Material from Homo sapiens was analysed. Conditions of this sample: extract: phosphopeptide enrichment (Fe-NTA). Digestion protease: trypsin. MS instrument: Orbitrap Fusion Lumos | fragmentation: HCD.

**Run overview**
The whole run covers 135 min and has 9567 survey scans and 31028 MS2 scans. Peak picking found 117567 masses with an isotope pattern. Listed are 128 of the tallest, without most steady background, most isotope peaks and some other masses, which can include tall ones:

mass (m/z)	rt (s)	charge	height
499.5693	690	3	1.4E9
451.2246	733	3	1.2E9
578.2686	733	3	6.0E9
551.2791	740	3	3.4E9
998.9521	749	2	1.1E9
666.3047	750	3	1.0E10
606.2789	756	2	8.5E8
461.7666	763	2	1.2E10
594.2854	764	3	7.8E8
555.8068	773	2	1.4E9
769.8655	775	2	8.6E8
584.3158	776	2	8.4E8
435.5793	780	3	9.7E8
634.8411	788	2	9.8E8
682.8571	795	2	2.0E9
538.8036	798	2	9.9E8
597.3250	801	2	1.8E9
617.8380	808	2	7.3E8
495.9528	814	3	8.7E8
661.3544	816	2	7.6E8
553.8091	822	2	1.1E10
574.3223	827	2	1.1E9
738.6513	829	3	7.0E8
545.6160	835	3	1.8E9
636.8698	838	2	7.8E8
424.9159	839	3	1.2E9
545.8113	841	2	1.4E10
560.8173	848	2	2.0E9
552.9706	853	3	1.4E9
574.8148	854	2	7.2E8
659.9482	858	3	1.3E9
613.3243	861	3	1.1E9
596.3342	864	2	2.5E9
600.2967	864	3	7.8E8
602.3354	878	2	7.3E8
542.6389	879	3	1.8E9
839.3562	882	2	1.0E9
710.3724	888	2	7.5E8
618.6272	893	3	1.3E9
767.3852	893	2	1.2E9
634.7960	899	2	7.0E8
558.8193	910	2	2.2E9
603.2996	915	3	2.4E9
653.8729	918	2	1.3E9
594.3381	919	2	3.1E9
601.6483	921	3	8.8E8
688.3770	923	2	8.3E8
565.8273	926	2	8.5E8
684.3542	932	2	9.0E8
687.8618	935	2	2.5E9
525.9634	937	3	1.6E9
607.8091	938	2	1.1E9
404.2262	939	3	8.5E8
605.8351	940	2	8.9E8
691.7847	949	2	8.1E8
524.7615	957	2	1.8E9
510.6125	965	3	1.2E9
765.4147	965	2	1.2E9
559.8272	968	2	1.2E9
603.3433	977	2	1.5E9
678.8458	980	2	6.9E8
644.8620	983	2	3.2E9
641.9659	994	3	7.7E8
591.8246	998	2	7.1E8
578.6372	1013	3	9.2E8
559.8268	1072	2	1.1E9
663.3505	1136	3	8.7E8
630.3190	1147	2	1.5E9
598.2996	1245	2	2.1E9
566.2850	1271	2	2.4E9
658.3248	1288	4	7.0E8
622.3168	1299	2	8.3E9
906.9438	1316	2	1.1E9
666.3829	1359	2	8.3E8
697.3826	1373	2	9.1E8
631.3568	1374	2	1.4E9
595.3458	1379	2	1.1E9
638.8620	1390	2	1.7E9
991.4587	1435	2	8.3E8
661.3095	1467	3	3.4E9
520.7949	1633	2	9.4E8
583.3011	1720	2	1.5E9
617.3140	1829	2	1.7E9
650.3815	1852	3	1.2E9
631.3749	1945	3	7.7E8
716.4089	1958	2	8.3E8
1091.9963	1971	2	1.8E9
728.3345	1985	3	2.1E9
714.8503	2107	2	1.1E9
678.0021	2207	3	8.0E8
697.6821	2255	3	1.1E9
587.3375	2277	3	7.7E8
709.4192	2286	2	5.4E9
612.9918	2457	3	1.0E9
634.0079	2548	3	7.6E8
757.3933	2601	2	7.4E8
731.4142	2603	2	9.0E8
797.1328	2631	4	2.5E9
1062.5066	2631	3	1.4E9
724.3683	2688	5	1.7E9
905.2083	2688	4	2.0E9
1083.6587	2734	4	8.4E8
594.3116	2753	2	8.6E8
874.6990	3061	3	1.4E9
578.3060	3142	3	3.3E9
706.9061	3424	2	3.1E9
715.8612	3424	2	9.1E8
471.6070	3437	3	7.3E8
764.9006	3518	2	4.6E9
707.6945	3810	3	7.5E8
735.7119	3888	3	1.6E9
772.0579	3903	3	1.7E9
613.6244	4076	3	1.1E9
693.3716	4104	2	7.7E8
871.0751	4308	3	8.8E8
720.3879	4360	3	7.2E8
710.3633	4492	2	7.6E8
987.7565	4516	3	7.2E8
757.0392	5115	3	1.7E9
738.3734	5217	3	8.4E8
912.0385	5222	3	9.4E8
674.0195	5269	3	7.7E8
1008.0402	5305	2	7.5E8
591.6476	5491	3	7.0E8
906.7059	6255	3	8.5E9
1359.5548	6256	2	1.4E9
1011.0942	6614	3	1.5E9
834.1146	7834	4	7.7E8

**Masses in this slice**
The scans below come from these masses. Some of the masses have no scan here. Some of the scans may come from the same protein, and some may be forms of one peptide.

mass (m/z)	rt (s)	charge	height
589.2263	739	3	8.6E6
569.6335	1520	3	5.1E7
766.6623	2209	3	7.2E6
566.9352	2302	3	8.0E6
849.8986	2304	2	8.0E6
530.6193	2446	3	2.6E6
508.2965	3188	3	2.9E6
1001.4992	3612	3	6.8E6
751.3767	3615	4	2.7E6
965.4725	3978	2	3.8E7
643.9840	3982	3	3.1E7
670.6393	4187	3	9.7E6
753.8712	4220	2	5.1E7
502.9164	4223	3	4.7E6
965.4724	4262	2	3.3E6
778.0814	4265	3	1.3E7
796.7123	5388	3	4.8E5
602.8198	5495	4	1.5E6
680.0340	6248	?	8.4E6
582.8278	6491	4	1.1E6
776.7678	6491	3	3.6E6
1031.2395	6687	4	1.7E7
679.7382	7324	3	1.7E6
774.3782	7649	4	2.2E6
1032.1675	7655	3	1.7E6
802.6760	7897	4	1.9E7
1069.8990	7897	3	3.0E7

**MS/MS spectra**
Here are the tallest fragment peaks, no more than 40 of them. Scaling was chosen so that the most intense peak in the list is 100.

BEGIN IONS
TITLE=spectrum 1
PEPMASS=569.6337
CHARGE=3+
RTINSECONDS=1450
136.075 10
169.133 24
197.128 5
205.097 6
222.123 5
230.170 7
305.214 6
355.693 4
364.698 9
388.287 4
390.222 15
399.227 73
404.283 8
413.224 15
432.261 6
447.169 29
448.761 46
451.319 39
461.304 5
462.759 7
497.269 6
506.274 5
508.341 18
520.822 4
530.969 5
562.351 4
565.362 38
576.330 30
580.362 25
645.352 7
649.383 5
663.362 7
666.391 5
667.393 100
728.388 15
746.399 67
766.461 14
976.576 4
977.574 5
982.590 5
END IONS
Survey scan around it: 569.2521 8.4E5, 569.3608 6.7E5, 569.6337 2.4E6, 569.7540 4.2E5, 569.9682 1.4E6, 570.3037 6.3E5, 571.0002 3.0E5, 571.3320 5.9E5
Likeliest peptide: (+304.21)-VGDST(+79.97)PVSEK(+304.21)
How sure: 90%
Other candidates: (+304.21)-VGDS(+79.97)TPVSEK(+304.21) (10%)
The doubt is over which residue is modified.
Explained peaks, taking the likeliest candidate:
169.133 internal-PV-CO
197.128 internal-PV
305.214 tag ion
404.283 b1
432.261 y5++
451.319 y1
461.304 b2
562.351 y2-H2O
576.330 b3
580.362 y2
645.352 b4-H2O
649.383 y3-H2O
663.362 b4
667.393 y3
746.399 b5-H3PO4
766.461 y4

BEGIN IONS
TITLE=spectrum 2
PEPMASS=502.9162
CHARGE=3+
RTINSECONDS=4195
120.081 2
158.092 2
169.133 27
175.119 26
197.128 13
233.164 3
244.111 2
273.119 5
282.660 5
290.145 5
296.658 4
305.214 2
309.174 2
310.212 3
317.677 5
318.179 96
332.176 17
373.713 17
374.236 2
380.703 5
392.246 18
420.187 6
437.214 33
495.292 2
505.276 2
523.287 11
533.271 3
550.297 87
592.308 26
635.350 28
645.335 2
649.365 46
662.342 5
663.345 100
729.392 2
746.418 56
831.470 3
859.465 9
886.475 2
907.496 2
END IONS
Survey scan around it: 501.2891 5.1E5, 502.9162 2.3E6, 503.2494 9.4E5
Likeliest peptide: (+304.21)-SMS(+79.97)APVIFDR
How sure: 99%
Other candidates: n/a
Explained peaks:
120.081 imm F
158.092 y1-NH3
169.133 internal-PV-CO
175.119 y1
197.128 internal-PV
273.119 y2-NH3
290.145 y2
305.214 tag ion
310.212 internal-PVI
373.713 y6++
392.246 b1
420.187 y3-NH3
437.214 y3
495.292 a2
505.276 b2-H2O
523.287 b2
533.271 y4-NH3
550.297 y4
592.308 b3-H3PO4
649.365 y5
663.345 b4-H3PO4
729.392 y6-NH3
746.418 y6
859.465 b6-H3PO4
886.475 y8-H3PO4

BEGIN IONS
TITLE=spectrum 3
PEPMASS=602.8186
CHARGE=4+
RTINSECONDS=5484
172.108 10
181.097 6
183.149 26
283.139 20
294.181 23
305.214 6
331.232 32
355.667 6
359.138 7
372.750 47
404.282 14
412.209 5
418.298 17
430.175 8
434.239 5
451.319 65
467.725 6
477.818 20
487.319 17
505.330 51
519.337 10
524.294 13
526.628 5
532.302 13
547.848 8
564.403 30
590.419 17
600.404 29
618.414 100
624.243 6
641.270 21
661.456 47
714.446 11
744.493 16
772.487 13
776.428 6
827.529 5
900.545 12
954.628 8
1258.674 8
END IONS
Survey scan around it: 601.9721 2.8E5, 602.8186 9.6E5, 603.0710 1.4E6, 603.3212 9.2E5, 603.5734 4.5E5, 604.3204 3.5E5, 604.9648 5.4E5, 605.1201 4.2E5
Likeliest peptide: (+304.21)-ISLPGQM(+15.99)AGT(+79.97)PIT(+79.97)PLK(+304.21)
How sure: 99%
Other candidates: n/a
Explained peaks:
283.139 internal-PGQ
305.214 tag ion
331.232 y3++
372.750 y4-H3PO4++
418.298 b1
430.175 internal-PGQM(+15.99)
451.319 y1
477.818 y6-H3PO4++
487.319 b2-H2O
505.330 b2
564.403 y2
590.419 a3
600.404 b3-H2O
618.414 b3
661.456 y3
744.493 y4-H3PO4
772.487 b5
900.545 b6
954.628 y6-H3PO4
1258.674 b10-H3PO4

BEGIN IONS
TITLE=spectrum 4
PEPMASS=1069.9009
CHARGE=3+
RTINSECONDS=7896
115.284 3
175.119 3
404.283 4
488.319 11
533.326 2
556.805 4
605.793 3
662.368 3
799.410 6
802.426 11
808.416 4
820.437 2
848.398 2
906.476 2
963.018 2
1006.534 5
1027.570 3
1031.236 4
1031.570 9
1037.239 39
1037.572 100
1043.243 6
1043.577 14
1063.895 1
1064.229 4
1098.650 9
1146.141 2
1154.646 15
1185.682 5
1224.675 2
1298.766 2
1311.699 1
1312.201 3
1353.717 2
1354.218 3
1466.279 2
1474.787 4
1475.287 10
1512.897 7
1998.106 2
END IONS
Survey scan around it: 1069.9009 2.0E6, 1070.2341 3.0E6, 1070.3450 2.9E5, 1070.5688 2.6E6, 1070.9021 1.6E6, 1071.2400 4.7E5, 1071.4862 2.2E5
Likeliest peptide: (+304.21)-VEEAS(+79.97)PGRPSSVDTLLSPTALIDSILR
How sure: 90%
Other candidates: n/a
Explained peaks:
175.119 y1
404.283 b1
488.319 y4
533.326 b2
556.805 b8-H3PO4++
605.793 b8++
662.368 b3
799.410 b13-H3PO4++
802.426 b5-H3PO4
848.398 b13++
906.476 b15-H3PO4++
963.018 b16-H3PO4++
1006.534 b17-H3PO4++
1037.239 precursor-H3PO4+++
1037.572 precursor-H3PO4+++ isotope
1063.895 precursor-H2O+++
1064.229 precursor-NH3+++
1098.650 y10
1146.141 y22-NH3++
1154.646 y22++
1185.682 y11
1224.675 y24-H3PO4++
1298.766 y12
1311.699 b23-H3PO4++
1312.201 b23-H3PO4++ isotope
1353.717 y26-H3PO4++
1354.218 y26-H3PO4++ isotope
1512.897 y14
1998.106 y19

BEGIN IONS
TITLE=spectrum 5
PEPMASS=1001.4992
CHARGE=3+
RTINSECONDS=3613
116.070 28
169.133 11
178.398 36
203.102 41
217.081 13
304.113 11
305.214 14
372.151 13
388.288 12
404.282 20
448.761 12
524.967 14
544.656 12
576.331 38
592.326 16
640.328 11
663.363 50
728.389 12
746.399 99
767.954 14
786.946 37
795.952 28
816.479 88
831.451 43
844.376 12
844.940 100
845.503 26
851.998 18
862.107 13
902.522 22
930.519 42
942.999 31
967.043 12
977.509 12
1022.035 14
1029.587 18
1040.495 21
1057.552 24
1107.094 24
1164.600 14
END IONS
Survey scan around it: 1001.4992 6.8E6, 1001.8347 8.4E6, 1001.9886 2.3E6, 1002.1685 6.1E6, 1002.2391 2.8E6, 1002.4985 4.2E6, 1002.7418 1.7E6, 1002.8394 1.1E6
Relative to scan 1, the neutral mass is about 1295.60 Da heavier. Shared peaks include scan 1's b1, b3 and b4.
Likeliest peptide: (+304.21)-VGDST(+79.97)PVSEK(+304.21)PVSAAVDANASESP
How sure: 98%
Other candidates: n/a
Explained peaks:
116.070 y1
203.102 y2
217.081 internal-SE
304.113 internal-SES
305.214 tag ion
372.151 internal-DANA
404.282 b1
576.331 b3
663.363 b4
746.399 b5-H3PO4
795.952 b10-H3PO4++
844.376 b5
844.940 b10++
845.503 internal-PVSEK(+304.21)
942.999 b12++
977.509 b13-H2O++
1022.035 b14++
1040.495 b7
1057.552 b15++
1107.094 b16++
1164.600 b17++

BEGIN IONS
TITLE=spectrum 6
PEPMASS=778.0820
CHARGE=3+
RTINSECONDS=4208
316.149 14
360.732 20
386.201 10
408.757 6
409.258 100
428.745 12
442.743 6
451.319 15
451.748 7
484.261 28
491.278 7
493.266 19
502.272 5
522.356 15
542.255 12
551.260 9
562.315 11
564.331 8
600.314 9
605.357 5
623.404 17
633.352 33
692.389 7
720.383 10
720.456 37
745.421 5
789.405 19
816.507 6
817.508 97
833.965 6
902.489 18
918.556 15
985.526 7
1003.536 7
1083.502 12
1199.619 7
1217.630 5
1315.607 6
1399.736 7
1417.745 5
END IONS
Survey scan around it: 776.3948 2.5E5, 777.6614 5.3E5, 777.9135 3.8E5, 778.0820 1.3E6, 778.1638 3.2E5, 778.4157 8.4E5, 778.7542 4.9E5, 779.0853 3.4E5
Likeliest peptide: (+304.21)-ADAASS(+79.97)LTVDVTPPTAK(+304.21)
How sure: 95%
Other candidates: n/a
Explained peaks:
316.149 internal-TVD
360.732 y4++
409.258 y5++
451.319 y1
491.278 b2
522.356 y2
562.315 b3
605.357 a4
623.404 y3
633.352 b4
692.389 a5
720.383 b5
720.456 y4
745.421 precursor-H3PO4+++
789.405 b6-H3PO4
817.508 y5
902.489 b7-H3PO4
918.556 y6
1003.536 b8-H3PO4
1083.502 b8-H2O
1217.630 b10-H3PO4
1315.607 b10
1417.745 b12-H3PO4

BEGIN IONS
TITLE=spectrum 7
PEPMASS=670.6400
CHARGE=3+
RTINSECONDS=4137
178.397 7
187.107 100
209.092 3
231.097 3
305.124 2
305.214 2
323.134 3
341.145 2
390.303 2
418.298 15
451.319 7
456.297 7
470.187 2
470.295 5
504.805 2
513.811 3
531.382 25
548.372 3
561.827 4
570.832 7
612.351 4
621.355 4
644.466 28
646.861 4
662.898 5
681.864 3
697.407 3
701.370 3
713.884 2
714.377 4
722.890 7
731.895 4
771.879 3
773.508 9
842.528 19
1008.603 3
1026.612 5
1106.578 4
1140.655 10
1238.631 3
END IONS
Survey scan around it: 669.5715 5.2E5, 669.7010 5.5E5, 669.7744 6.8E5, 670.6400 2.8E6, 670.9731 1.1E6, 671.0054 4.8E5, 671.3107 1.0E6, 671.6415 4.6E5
Likeliest peptide: (+304.21)-LIIES(+79.97)PSNTSS(+79.97)TEPA
How sure: 40%
Other candidates: (+304.21)-LIIES(+79.97)PSNTS(+79.97)STEPA (35%); (+304.21)-LIIES(+79.97)PSNTSST(+79.97)EPA (20%)
The doubt is over which residue is modified.
Explained peaks, taking the likeliest candidate:
187.107 y2
231.097 internal-TE
305.214 tag ion
390.303 a1
418.298 b1
531.382 b2
644.466 b3
773.508 b4
842.528 b5-H3PO4
1026.612 b7-H3PO4
1106.578 b7-H2O
1140.655 b8-H3PO4
1238.631 b8

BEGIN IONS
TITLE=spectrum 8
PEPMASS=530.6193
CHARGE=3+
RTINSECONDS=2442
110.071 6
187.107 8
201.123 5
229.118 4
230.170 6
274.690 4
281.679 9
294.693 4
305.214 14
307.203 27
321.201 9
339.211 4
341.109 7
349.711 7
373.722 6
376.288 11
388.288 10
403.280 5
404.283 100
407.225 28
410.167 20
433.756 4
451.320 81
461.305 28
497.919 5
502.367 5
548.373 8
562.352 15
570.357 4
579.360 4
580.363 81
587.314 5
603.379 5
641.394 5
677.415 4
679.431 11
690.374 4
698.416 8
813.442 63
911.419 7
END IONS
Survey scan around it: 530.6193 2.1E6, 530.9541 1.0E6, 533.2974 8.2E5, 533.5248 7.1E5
Likeliest peptide: (+304.21)-VPS(+79.97)AGDVEK(+304.21)
How sure: 99%
Other candidates: n/a
Explained peaks:
201.123 internal-VE-CO
229.118 internal-VE
281.679 y2-H2O++
305.214 tag ion
376.288 a1
404.283 b1
451.320 y1
562.352 y2-H2O
570.357 b3-H3PO4
580.363 y2
641.394 b4-H3PO4
679.431 y3
698.416 b5-H3PO4
813.442 b6-H3PO4
911.419 b6

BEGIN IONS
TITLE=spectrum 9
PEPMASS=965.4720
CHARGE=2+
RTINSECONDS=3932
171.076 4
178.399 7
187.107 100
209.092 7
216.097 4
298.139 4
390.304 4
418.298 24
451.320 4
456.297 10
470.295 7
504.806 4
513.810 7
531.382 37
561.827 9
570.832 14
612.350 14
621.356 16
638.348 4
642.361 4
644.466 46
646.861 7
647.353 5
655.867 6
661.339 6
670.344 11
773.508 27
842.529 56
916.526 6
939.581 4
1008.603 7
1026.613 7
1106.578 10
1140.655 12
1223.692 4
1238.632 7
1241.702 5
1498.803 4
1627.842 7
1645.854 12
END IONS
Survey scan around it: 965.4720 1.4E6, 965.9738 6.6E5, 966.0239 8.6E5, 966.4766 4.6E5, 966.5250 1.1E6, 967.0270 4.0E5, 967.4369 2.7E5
Likeliest peptide: (+304.21)-LIIES(+79.97)PSNTSSTEPA
How sure: 99%
Other candidates: n/a
Explained peaks:
187.107 y2
216.097 internal-NT
298.139 y3-H2O
390.304 a1
418.298 b1
531.382 b2
644.466 b3
773.508 b4
842.529 b5-H3PO4
939.581 b6-H3PO4
1026.613 b7-H3PO4
1106.578 b7-H2O
1140.655 b8-H3PO4
1238.632 b8
1241.702 b9-H3PO4
1645.854 b13-H3PO4

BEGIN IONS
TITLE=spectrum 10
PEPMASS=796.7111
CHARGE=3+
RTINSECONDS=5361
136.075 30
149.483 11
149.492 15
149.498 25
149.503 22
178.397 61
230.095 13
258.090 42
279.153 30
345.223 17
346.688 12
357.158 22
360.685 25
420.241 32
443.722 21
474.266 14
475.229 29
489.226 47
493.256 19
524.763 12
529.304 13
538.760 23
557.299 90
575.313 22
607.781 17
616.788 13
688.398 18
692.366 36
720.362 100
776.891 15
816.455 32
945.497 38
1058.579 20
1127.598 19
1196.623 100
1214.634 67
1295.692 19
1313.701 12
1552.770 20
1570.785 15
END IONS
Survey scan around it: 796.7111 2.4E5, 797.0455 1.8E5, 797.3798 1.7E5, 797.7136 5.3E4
Likeliest peptide: (+304.21)-DHYPC(+57.02)VSS(+79.97)LEQLTELGR
How sure: 95%
Other candidates: n/a
Explained peaks:
136.075 imm Y
230.095 internal-PC(+57.02)-CO
258.090 internal-PC(+57.02)
279.153 b2++
345.223 y3
357.158 internal-PC(+57.02)V
360.685 b3++
420.241 b1
474.266 y4
489.226 b5++
529.304 a2
538.760 b6++
557.299 b2
575.313 y5
616.788 b8-H3PO4++
688.398 y6
692.366 a3
720.362 b3
816.455 y7
945.497 y8
1058.579 y9
1127.598 y10-H3PO4
1214.634 y11-H3PO4
1313.701 y12-H3PO4
1570.785 y14-H3PO4

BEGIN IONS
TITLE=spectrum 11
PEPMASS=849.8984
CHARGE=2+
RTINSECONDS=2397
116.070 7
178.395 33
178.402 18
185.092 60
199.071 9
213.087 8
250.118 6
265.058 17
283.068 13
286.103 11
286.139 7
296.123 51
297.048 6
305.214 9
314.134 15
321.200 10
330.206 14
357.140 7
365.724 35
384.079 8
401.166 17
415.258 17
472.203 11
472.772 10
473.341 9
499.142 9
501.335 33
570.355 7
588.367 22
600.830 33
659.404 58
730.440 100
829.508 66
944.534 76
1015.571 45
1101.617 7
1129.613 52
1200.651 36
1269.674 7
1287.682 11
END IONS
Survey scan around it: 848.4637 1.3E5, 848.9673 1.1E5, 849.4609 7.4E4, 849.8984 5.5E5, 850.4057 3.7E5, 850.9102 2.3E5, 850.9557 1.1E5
Likeliest peptide: (+304.21)-PVSAAVDANASES(+79.97)P
How sure: 99%
Other candidates: n/a
Explained peaks:
116.070 y1
185.092 y2-H3PO4
265.058 y2-H2O
283.068 y2
286.139 internal-AVD
297.048 internal-ES(+79.97)
305.214 tag ion
314.134 y3-H3PO4
384.079 internal-SES(+79.97)
401.166 y4-H3PO4
472.203 y5-H3PO4
473.341 a2
499.142 y4
501.335 b2
570.355 b3-H2O
588.367 b3
659.404 b4
730.440 b5
829.508 b6
944.534 b7
1015.571 b8
1101.617 a9
1129.613 b9
1200.651 b10
1269.674 b11-H2O
1287.682 b11

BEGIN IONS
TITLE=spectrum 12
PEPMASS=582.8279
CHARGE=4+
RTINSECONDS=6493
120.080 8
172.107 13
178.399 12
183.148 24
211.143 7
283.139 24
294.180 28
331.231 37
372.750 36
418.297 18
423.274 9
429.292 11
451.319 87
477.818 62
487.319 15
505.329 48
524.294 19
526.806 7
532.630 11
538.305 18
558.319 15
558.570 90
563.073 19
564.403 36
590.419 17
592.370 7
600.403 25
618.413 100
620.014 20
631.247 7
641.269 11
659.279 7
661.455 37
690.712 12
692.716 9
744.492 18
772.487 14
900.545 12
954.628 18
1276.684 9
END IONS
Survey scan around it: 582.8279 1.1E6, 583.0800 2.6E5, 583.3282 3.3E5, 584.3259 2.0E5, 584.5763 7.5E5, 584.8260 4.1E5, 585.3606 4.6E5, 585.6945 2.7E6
Against scan 3, the neutral mass is about 79.96 Da lighter. Recurring here: that scan's b2, b3, b5, b6, y1, y2, y3 and y3++.
Likeliest peptide: (+304.21)-ISLPGQM(+15.99)AGTPIT(+79.97)PLK(+304.21)
How sure: 99%
Other candidates: n/a
Explained peaks:
183.148 internal-LP-CO
211.143 internal-LP
283.139 internal-PGQ
331.231 y3++
372.750 y4-H3PO4++
418.297 b1
429.292 y5-H3PO4++
451.319 y1
477.818 y6-H3PO4++
487.319 b2-H2O
505.329 b2
526.806 y6++
564.403 y2
590.419 a3
592.370 y9-H3PO4++
600.403 b3-H2O
618.413 b3
661.455 y3
744.492 y4-H3PO4
772.487 b5
900.545 b6
954.628 y6-H3PO4
1276.684 b10

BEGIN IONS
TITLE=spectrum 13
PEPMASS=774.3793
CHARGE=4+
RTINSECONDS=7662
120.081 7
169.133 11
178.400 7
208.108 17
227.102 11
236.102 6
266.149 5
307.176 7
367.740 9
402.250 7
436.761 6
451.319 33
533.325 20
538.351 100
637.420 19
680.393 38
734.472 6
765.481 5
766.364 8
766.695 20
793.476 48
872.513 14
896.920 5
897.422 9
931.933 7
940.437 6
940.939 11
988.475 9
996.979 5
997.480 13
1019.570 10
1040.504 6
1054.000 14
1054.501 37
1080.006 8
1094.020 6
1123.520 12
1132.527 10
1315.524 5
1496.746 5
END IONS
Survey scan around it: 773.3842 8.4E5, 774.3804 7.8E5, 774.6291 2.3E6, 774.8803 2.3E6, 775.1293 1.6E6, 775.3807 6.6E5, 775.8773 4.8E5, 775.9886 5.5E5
Likeliest peptide: (+304.21)-LDFLPEMMVDHC(+57.02)SLNSS(+79.97)PVSK(+304.21)
How sure: 95%
Other candidates: n/a
Explained peaks:
120.081 imm F
227.102 internal-PE
367.740 y4++
402.250 y5-H3PO4++
451.319 y1
533.325 b2
538.351 y2
637.420 y3
680.393 b3
734.472 y4
765.481 a4
793.476 b4
872.513 b5-H2O
896.920 b12++
897.422 b12++ isotope
940.437 b13++
940.939 b13++ isotope
996.979 b14++
1019.570 b6
1054.000 b15++

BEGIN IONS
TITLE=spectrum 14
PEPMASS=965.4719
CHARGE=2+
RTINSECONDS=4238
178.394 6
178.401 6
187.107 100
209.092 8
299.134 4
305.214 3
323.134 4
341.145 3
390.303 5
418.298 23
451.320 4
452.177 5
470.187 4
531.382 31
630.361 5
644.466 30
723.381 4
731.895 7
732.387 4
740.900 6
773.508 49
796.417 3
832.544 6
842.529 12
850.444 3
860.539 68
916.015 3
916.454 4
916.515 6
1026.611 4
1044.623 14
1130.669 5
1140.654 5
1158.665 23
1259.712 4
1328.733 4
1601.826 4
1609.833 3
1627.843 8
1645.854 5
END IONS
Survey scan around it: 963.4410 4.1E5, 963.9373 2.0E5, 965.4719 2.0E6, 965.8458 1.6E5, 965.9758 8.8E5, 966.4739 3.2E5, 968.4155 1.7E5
Likeliest peptide: (+304.21)-LIIESPSNTS(+79.97)STEPA
How sure: 40%
Other candidates: (+304.21)-LIIESPSNTSS(+79.97)TEPA (35%); (+304.21)-LIIESPSNTSST(+79.97)EPA (20%)
The doubt is over which residue is modified.
Explained peaks, taking the likeliest candidate:
187.107 y2
299.134 internal-PSN
305.214 tag ion
390.303 a1
418.298 b1
531.382 b2
644.466 b3
773.508 b4
832.544 a5
842.529 b5-H2O
860.539 b5
1026.611 b7-H2O
1044.623 b7
1130.669 a8
1140.654 b8-H2O
1158.665 b8
1259.712 b9
1328.733 b10-H3PO4
1645.854 b13-H3PO4

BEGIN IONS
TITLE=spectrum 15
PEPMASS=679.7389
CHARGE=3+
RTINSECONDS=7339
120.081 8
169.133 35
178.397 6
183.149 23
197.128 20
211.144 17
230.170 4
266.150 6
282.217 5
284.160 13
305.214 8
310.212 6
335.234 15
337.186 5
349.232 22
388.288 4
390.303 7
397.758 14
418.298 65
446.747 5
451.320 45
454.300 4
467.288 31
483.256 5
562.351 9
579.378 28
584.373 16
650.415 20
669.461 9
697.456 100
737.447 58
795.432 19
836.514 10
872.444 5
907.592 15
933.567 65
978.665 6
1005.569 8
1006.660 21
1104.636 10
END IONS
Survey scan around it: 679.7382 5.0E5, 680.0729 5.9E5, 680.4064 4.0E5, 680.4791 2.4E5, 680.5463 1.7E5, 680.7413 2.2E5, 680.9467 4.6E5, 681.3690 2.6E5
Likeliest peptide: (+304.21)-LPS(+79.97)IPLVPVSAQK(+304.21)
How sure: 99%
Other candidates: n/a
Explained peaks:
169.133 internal-VP-CO
183.149 internal-IP-CO
197.128 internal-VP
211.144 internal-IP
266.150 internal-PVS-H2O
284.160 internal-PVS
305.214 tag ion
310.212 internal-PLV
390.303 a1
418.298 b1
451.320 y1
467.288 y6++
483.256 internal-PVSAQ
562.351 y2-NH3
579.378 y2
584.373 b3-H3PO4
650.415 y3
697.456 b4-H3PO4
737.447 y4
795.432 b4
836.514 y5
907.592 b6-H3PO4
933.567 y6
1005.569 b6
1006.660 b7-H3PO4
1104.636 b7

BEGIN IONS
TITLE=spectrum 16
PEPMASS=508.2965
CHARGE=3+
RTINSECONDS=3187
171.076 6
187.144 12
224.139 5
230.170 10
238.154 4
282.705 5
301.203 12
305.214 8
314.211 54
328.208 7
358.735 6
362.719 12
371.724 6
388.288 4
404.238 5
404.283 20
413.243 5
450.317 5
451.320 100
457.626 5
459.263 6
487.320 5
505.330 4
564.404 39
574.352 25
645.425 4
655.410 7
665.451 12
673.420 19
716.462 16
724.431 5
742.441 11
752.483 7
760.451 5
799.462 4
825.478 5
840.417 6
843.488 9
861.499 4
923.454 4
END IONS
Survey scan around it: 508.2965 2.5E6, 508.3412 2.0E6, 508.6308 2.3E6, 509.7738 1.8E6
Likeliest peptide: (+304.21)-VTS(+79.97)VSTLK(+304.21)
How sure: 85%
Other candidates: (+304.21)-VT(+79.97)SVSTLK(+304.21) (10%)
The doubt is over which residue is modified.
Explained peaks, taking the likeliest candidate:
282.705 y2++
305.214 tag ion
404.283 b1
451.320 y1
487.320 b2-H2O
505.330 b2
564.404 y2
574.352 b3-H3PO4
665.451 y3
673.420 b4-H3PO4
752.483 y4
760.451 b5-H3PO4
840.417 b5-H2O
861.499 b6-H3PO4

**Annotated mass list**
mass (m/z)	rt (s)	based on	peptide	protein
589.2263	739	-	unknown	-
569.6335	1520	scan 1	(+304.21)-VGDST(+79.97)PVSEK(+304.21) (site uncertain)	GORASP2
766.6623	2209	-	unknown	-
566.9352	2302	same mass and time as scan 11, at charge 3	(+304.21)-PVSAAVDANASES(+79.97)P	GORASP2
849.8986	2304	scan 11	(+304.21)-PVSAAVDANASES(+79.97)P	GORASP2
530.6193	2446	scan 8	(+304.21)-VPS(+79.97)AGDVEK(+304.21)	TOMM34
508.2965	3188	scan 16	(+304.21)-VTS(+79.97)VSTLK(+304.21) (site uncertain)	HSF1
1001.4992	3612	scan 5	(+304.21)-VGDST(+79.97)PVSEK(+304.21)PVSAAVDANASESP	GORASP2
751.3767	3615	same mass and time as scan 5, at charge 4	(+304.21)-VGDST(+79.97)PVSEK(+304.21)PVSAAVDANASESP	GORASP2
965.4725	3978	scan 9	(+304.21)-LIIES(+79.97)PSNTSSTEPA	COIL
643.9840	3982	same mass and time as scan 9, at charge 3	(+304.21)-LIIES(+79.97)PSNTSSTEPA	COIL
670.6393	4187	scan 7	(+304.21)-LIIES(+79.97)PSNTSS(+79.97)TEPA (site uncertain)	COIL
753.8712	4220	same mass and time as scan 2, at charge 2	(+304.21)-SMS(+79.97)APVIFDR	SNX2
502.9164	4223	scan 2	(+304.21)-SMS(+79.97)APVIFDR	SNX2
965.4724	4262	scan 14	(+304.21)-LIIESPSNTS(+79.97)STEPA (site uncertain)	COIL
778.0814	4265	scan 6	(+304.21)-ADAASS(+79.97)LTVDVTPPTAK(+304.21)	GORASP2
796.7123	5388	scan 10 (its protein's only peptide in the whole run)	(+304.21)-DHYPC(+57.02)VSS(+79.97)LEQLTELGR	CKAP2 (rests on one peptide)
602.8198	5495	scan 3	(+304.21)-ISLPGQM(+15.99)AGT(+79.97)PIT(+79.97)PLK(+304.21)	GORASP2
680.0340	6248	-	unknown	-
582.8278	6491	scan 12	(+304.21)-ISLPGQM(+15.99)AGTPIT(+79.97)PLK(+304.21)	GORASP2
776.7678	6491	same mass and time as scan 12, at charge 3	(+304.21)-ISLPGQM(+15.99)AGTPIT(+79.97)PLK(+304.21)	GORASP2
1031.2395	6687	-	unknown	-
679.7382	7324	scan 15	(+304.21)-LPS(+79.97)IPLVPVSAQK(+304.21)	TOMM34
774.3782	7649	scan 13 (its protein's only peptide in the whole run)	(+304.21)-LDFLPEMMVDHC(+57.02)SLNSS(+79.97)PVSK(+304.21)	CELF1 (rests on one peptide)
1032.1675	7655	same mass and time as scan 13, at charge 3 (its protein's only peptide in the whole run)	(+304.21)-LDFLPEMMVDHC(+57.02)SLNSS(+79.97)PVSK(+304.21)	CELF1 (rests on one peptide)
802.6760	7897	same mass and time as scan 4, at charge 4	(+304.21)-VEEAS(+79.97)PGRPSSVDTLLSPTALIDSILR	HSF1
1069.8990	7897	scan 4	(+304.21)-VEEAS(+79.97)PGRPSSVDTLLSPTALIDSILR	HSF1

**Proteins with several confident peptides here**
- Scans 1, 3, 5, 6, 11 and 12: 5 peptides of Golgi reassembly-stacking protein 2 (GORASP2, Q9H8Y8). These scans cover residues 213-228, 404-420 and 429-452 of its 452 residues.
- Scans 4 and 16: 2 peptides of Heat shock factor protein 1 (HSF1, Q00613). These scans cover residues 119-126 and 310-336 of its 529 residues.
- Scans 8 and 15: 2 peptides of Mitochondrial import receptor subunit TOM34 (TOMM34, Q15785). These scans cover residues 144-156 and 184-192 of its 309 residues.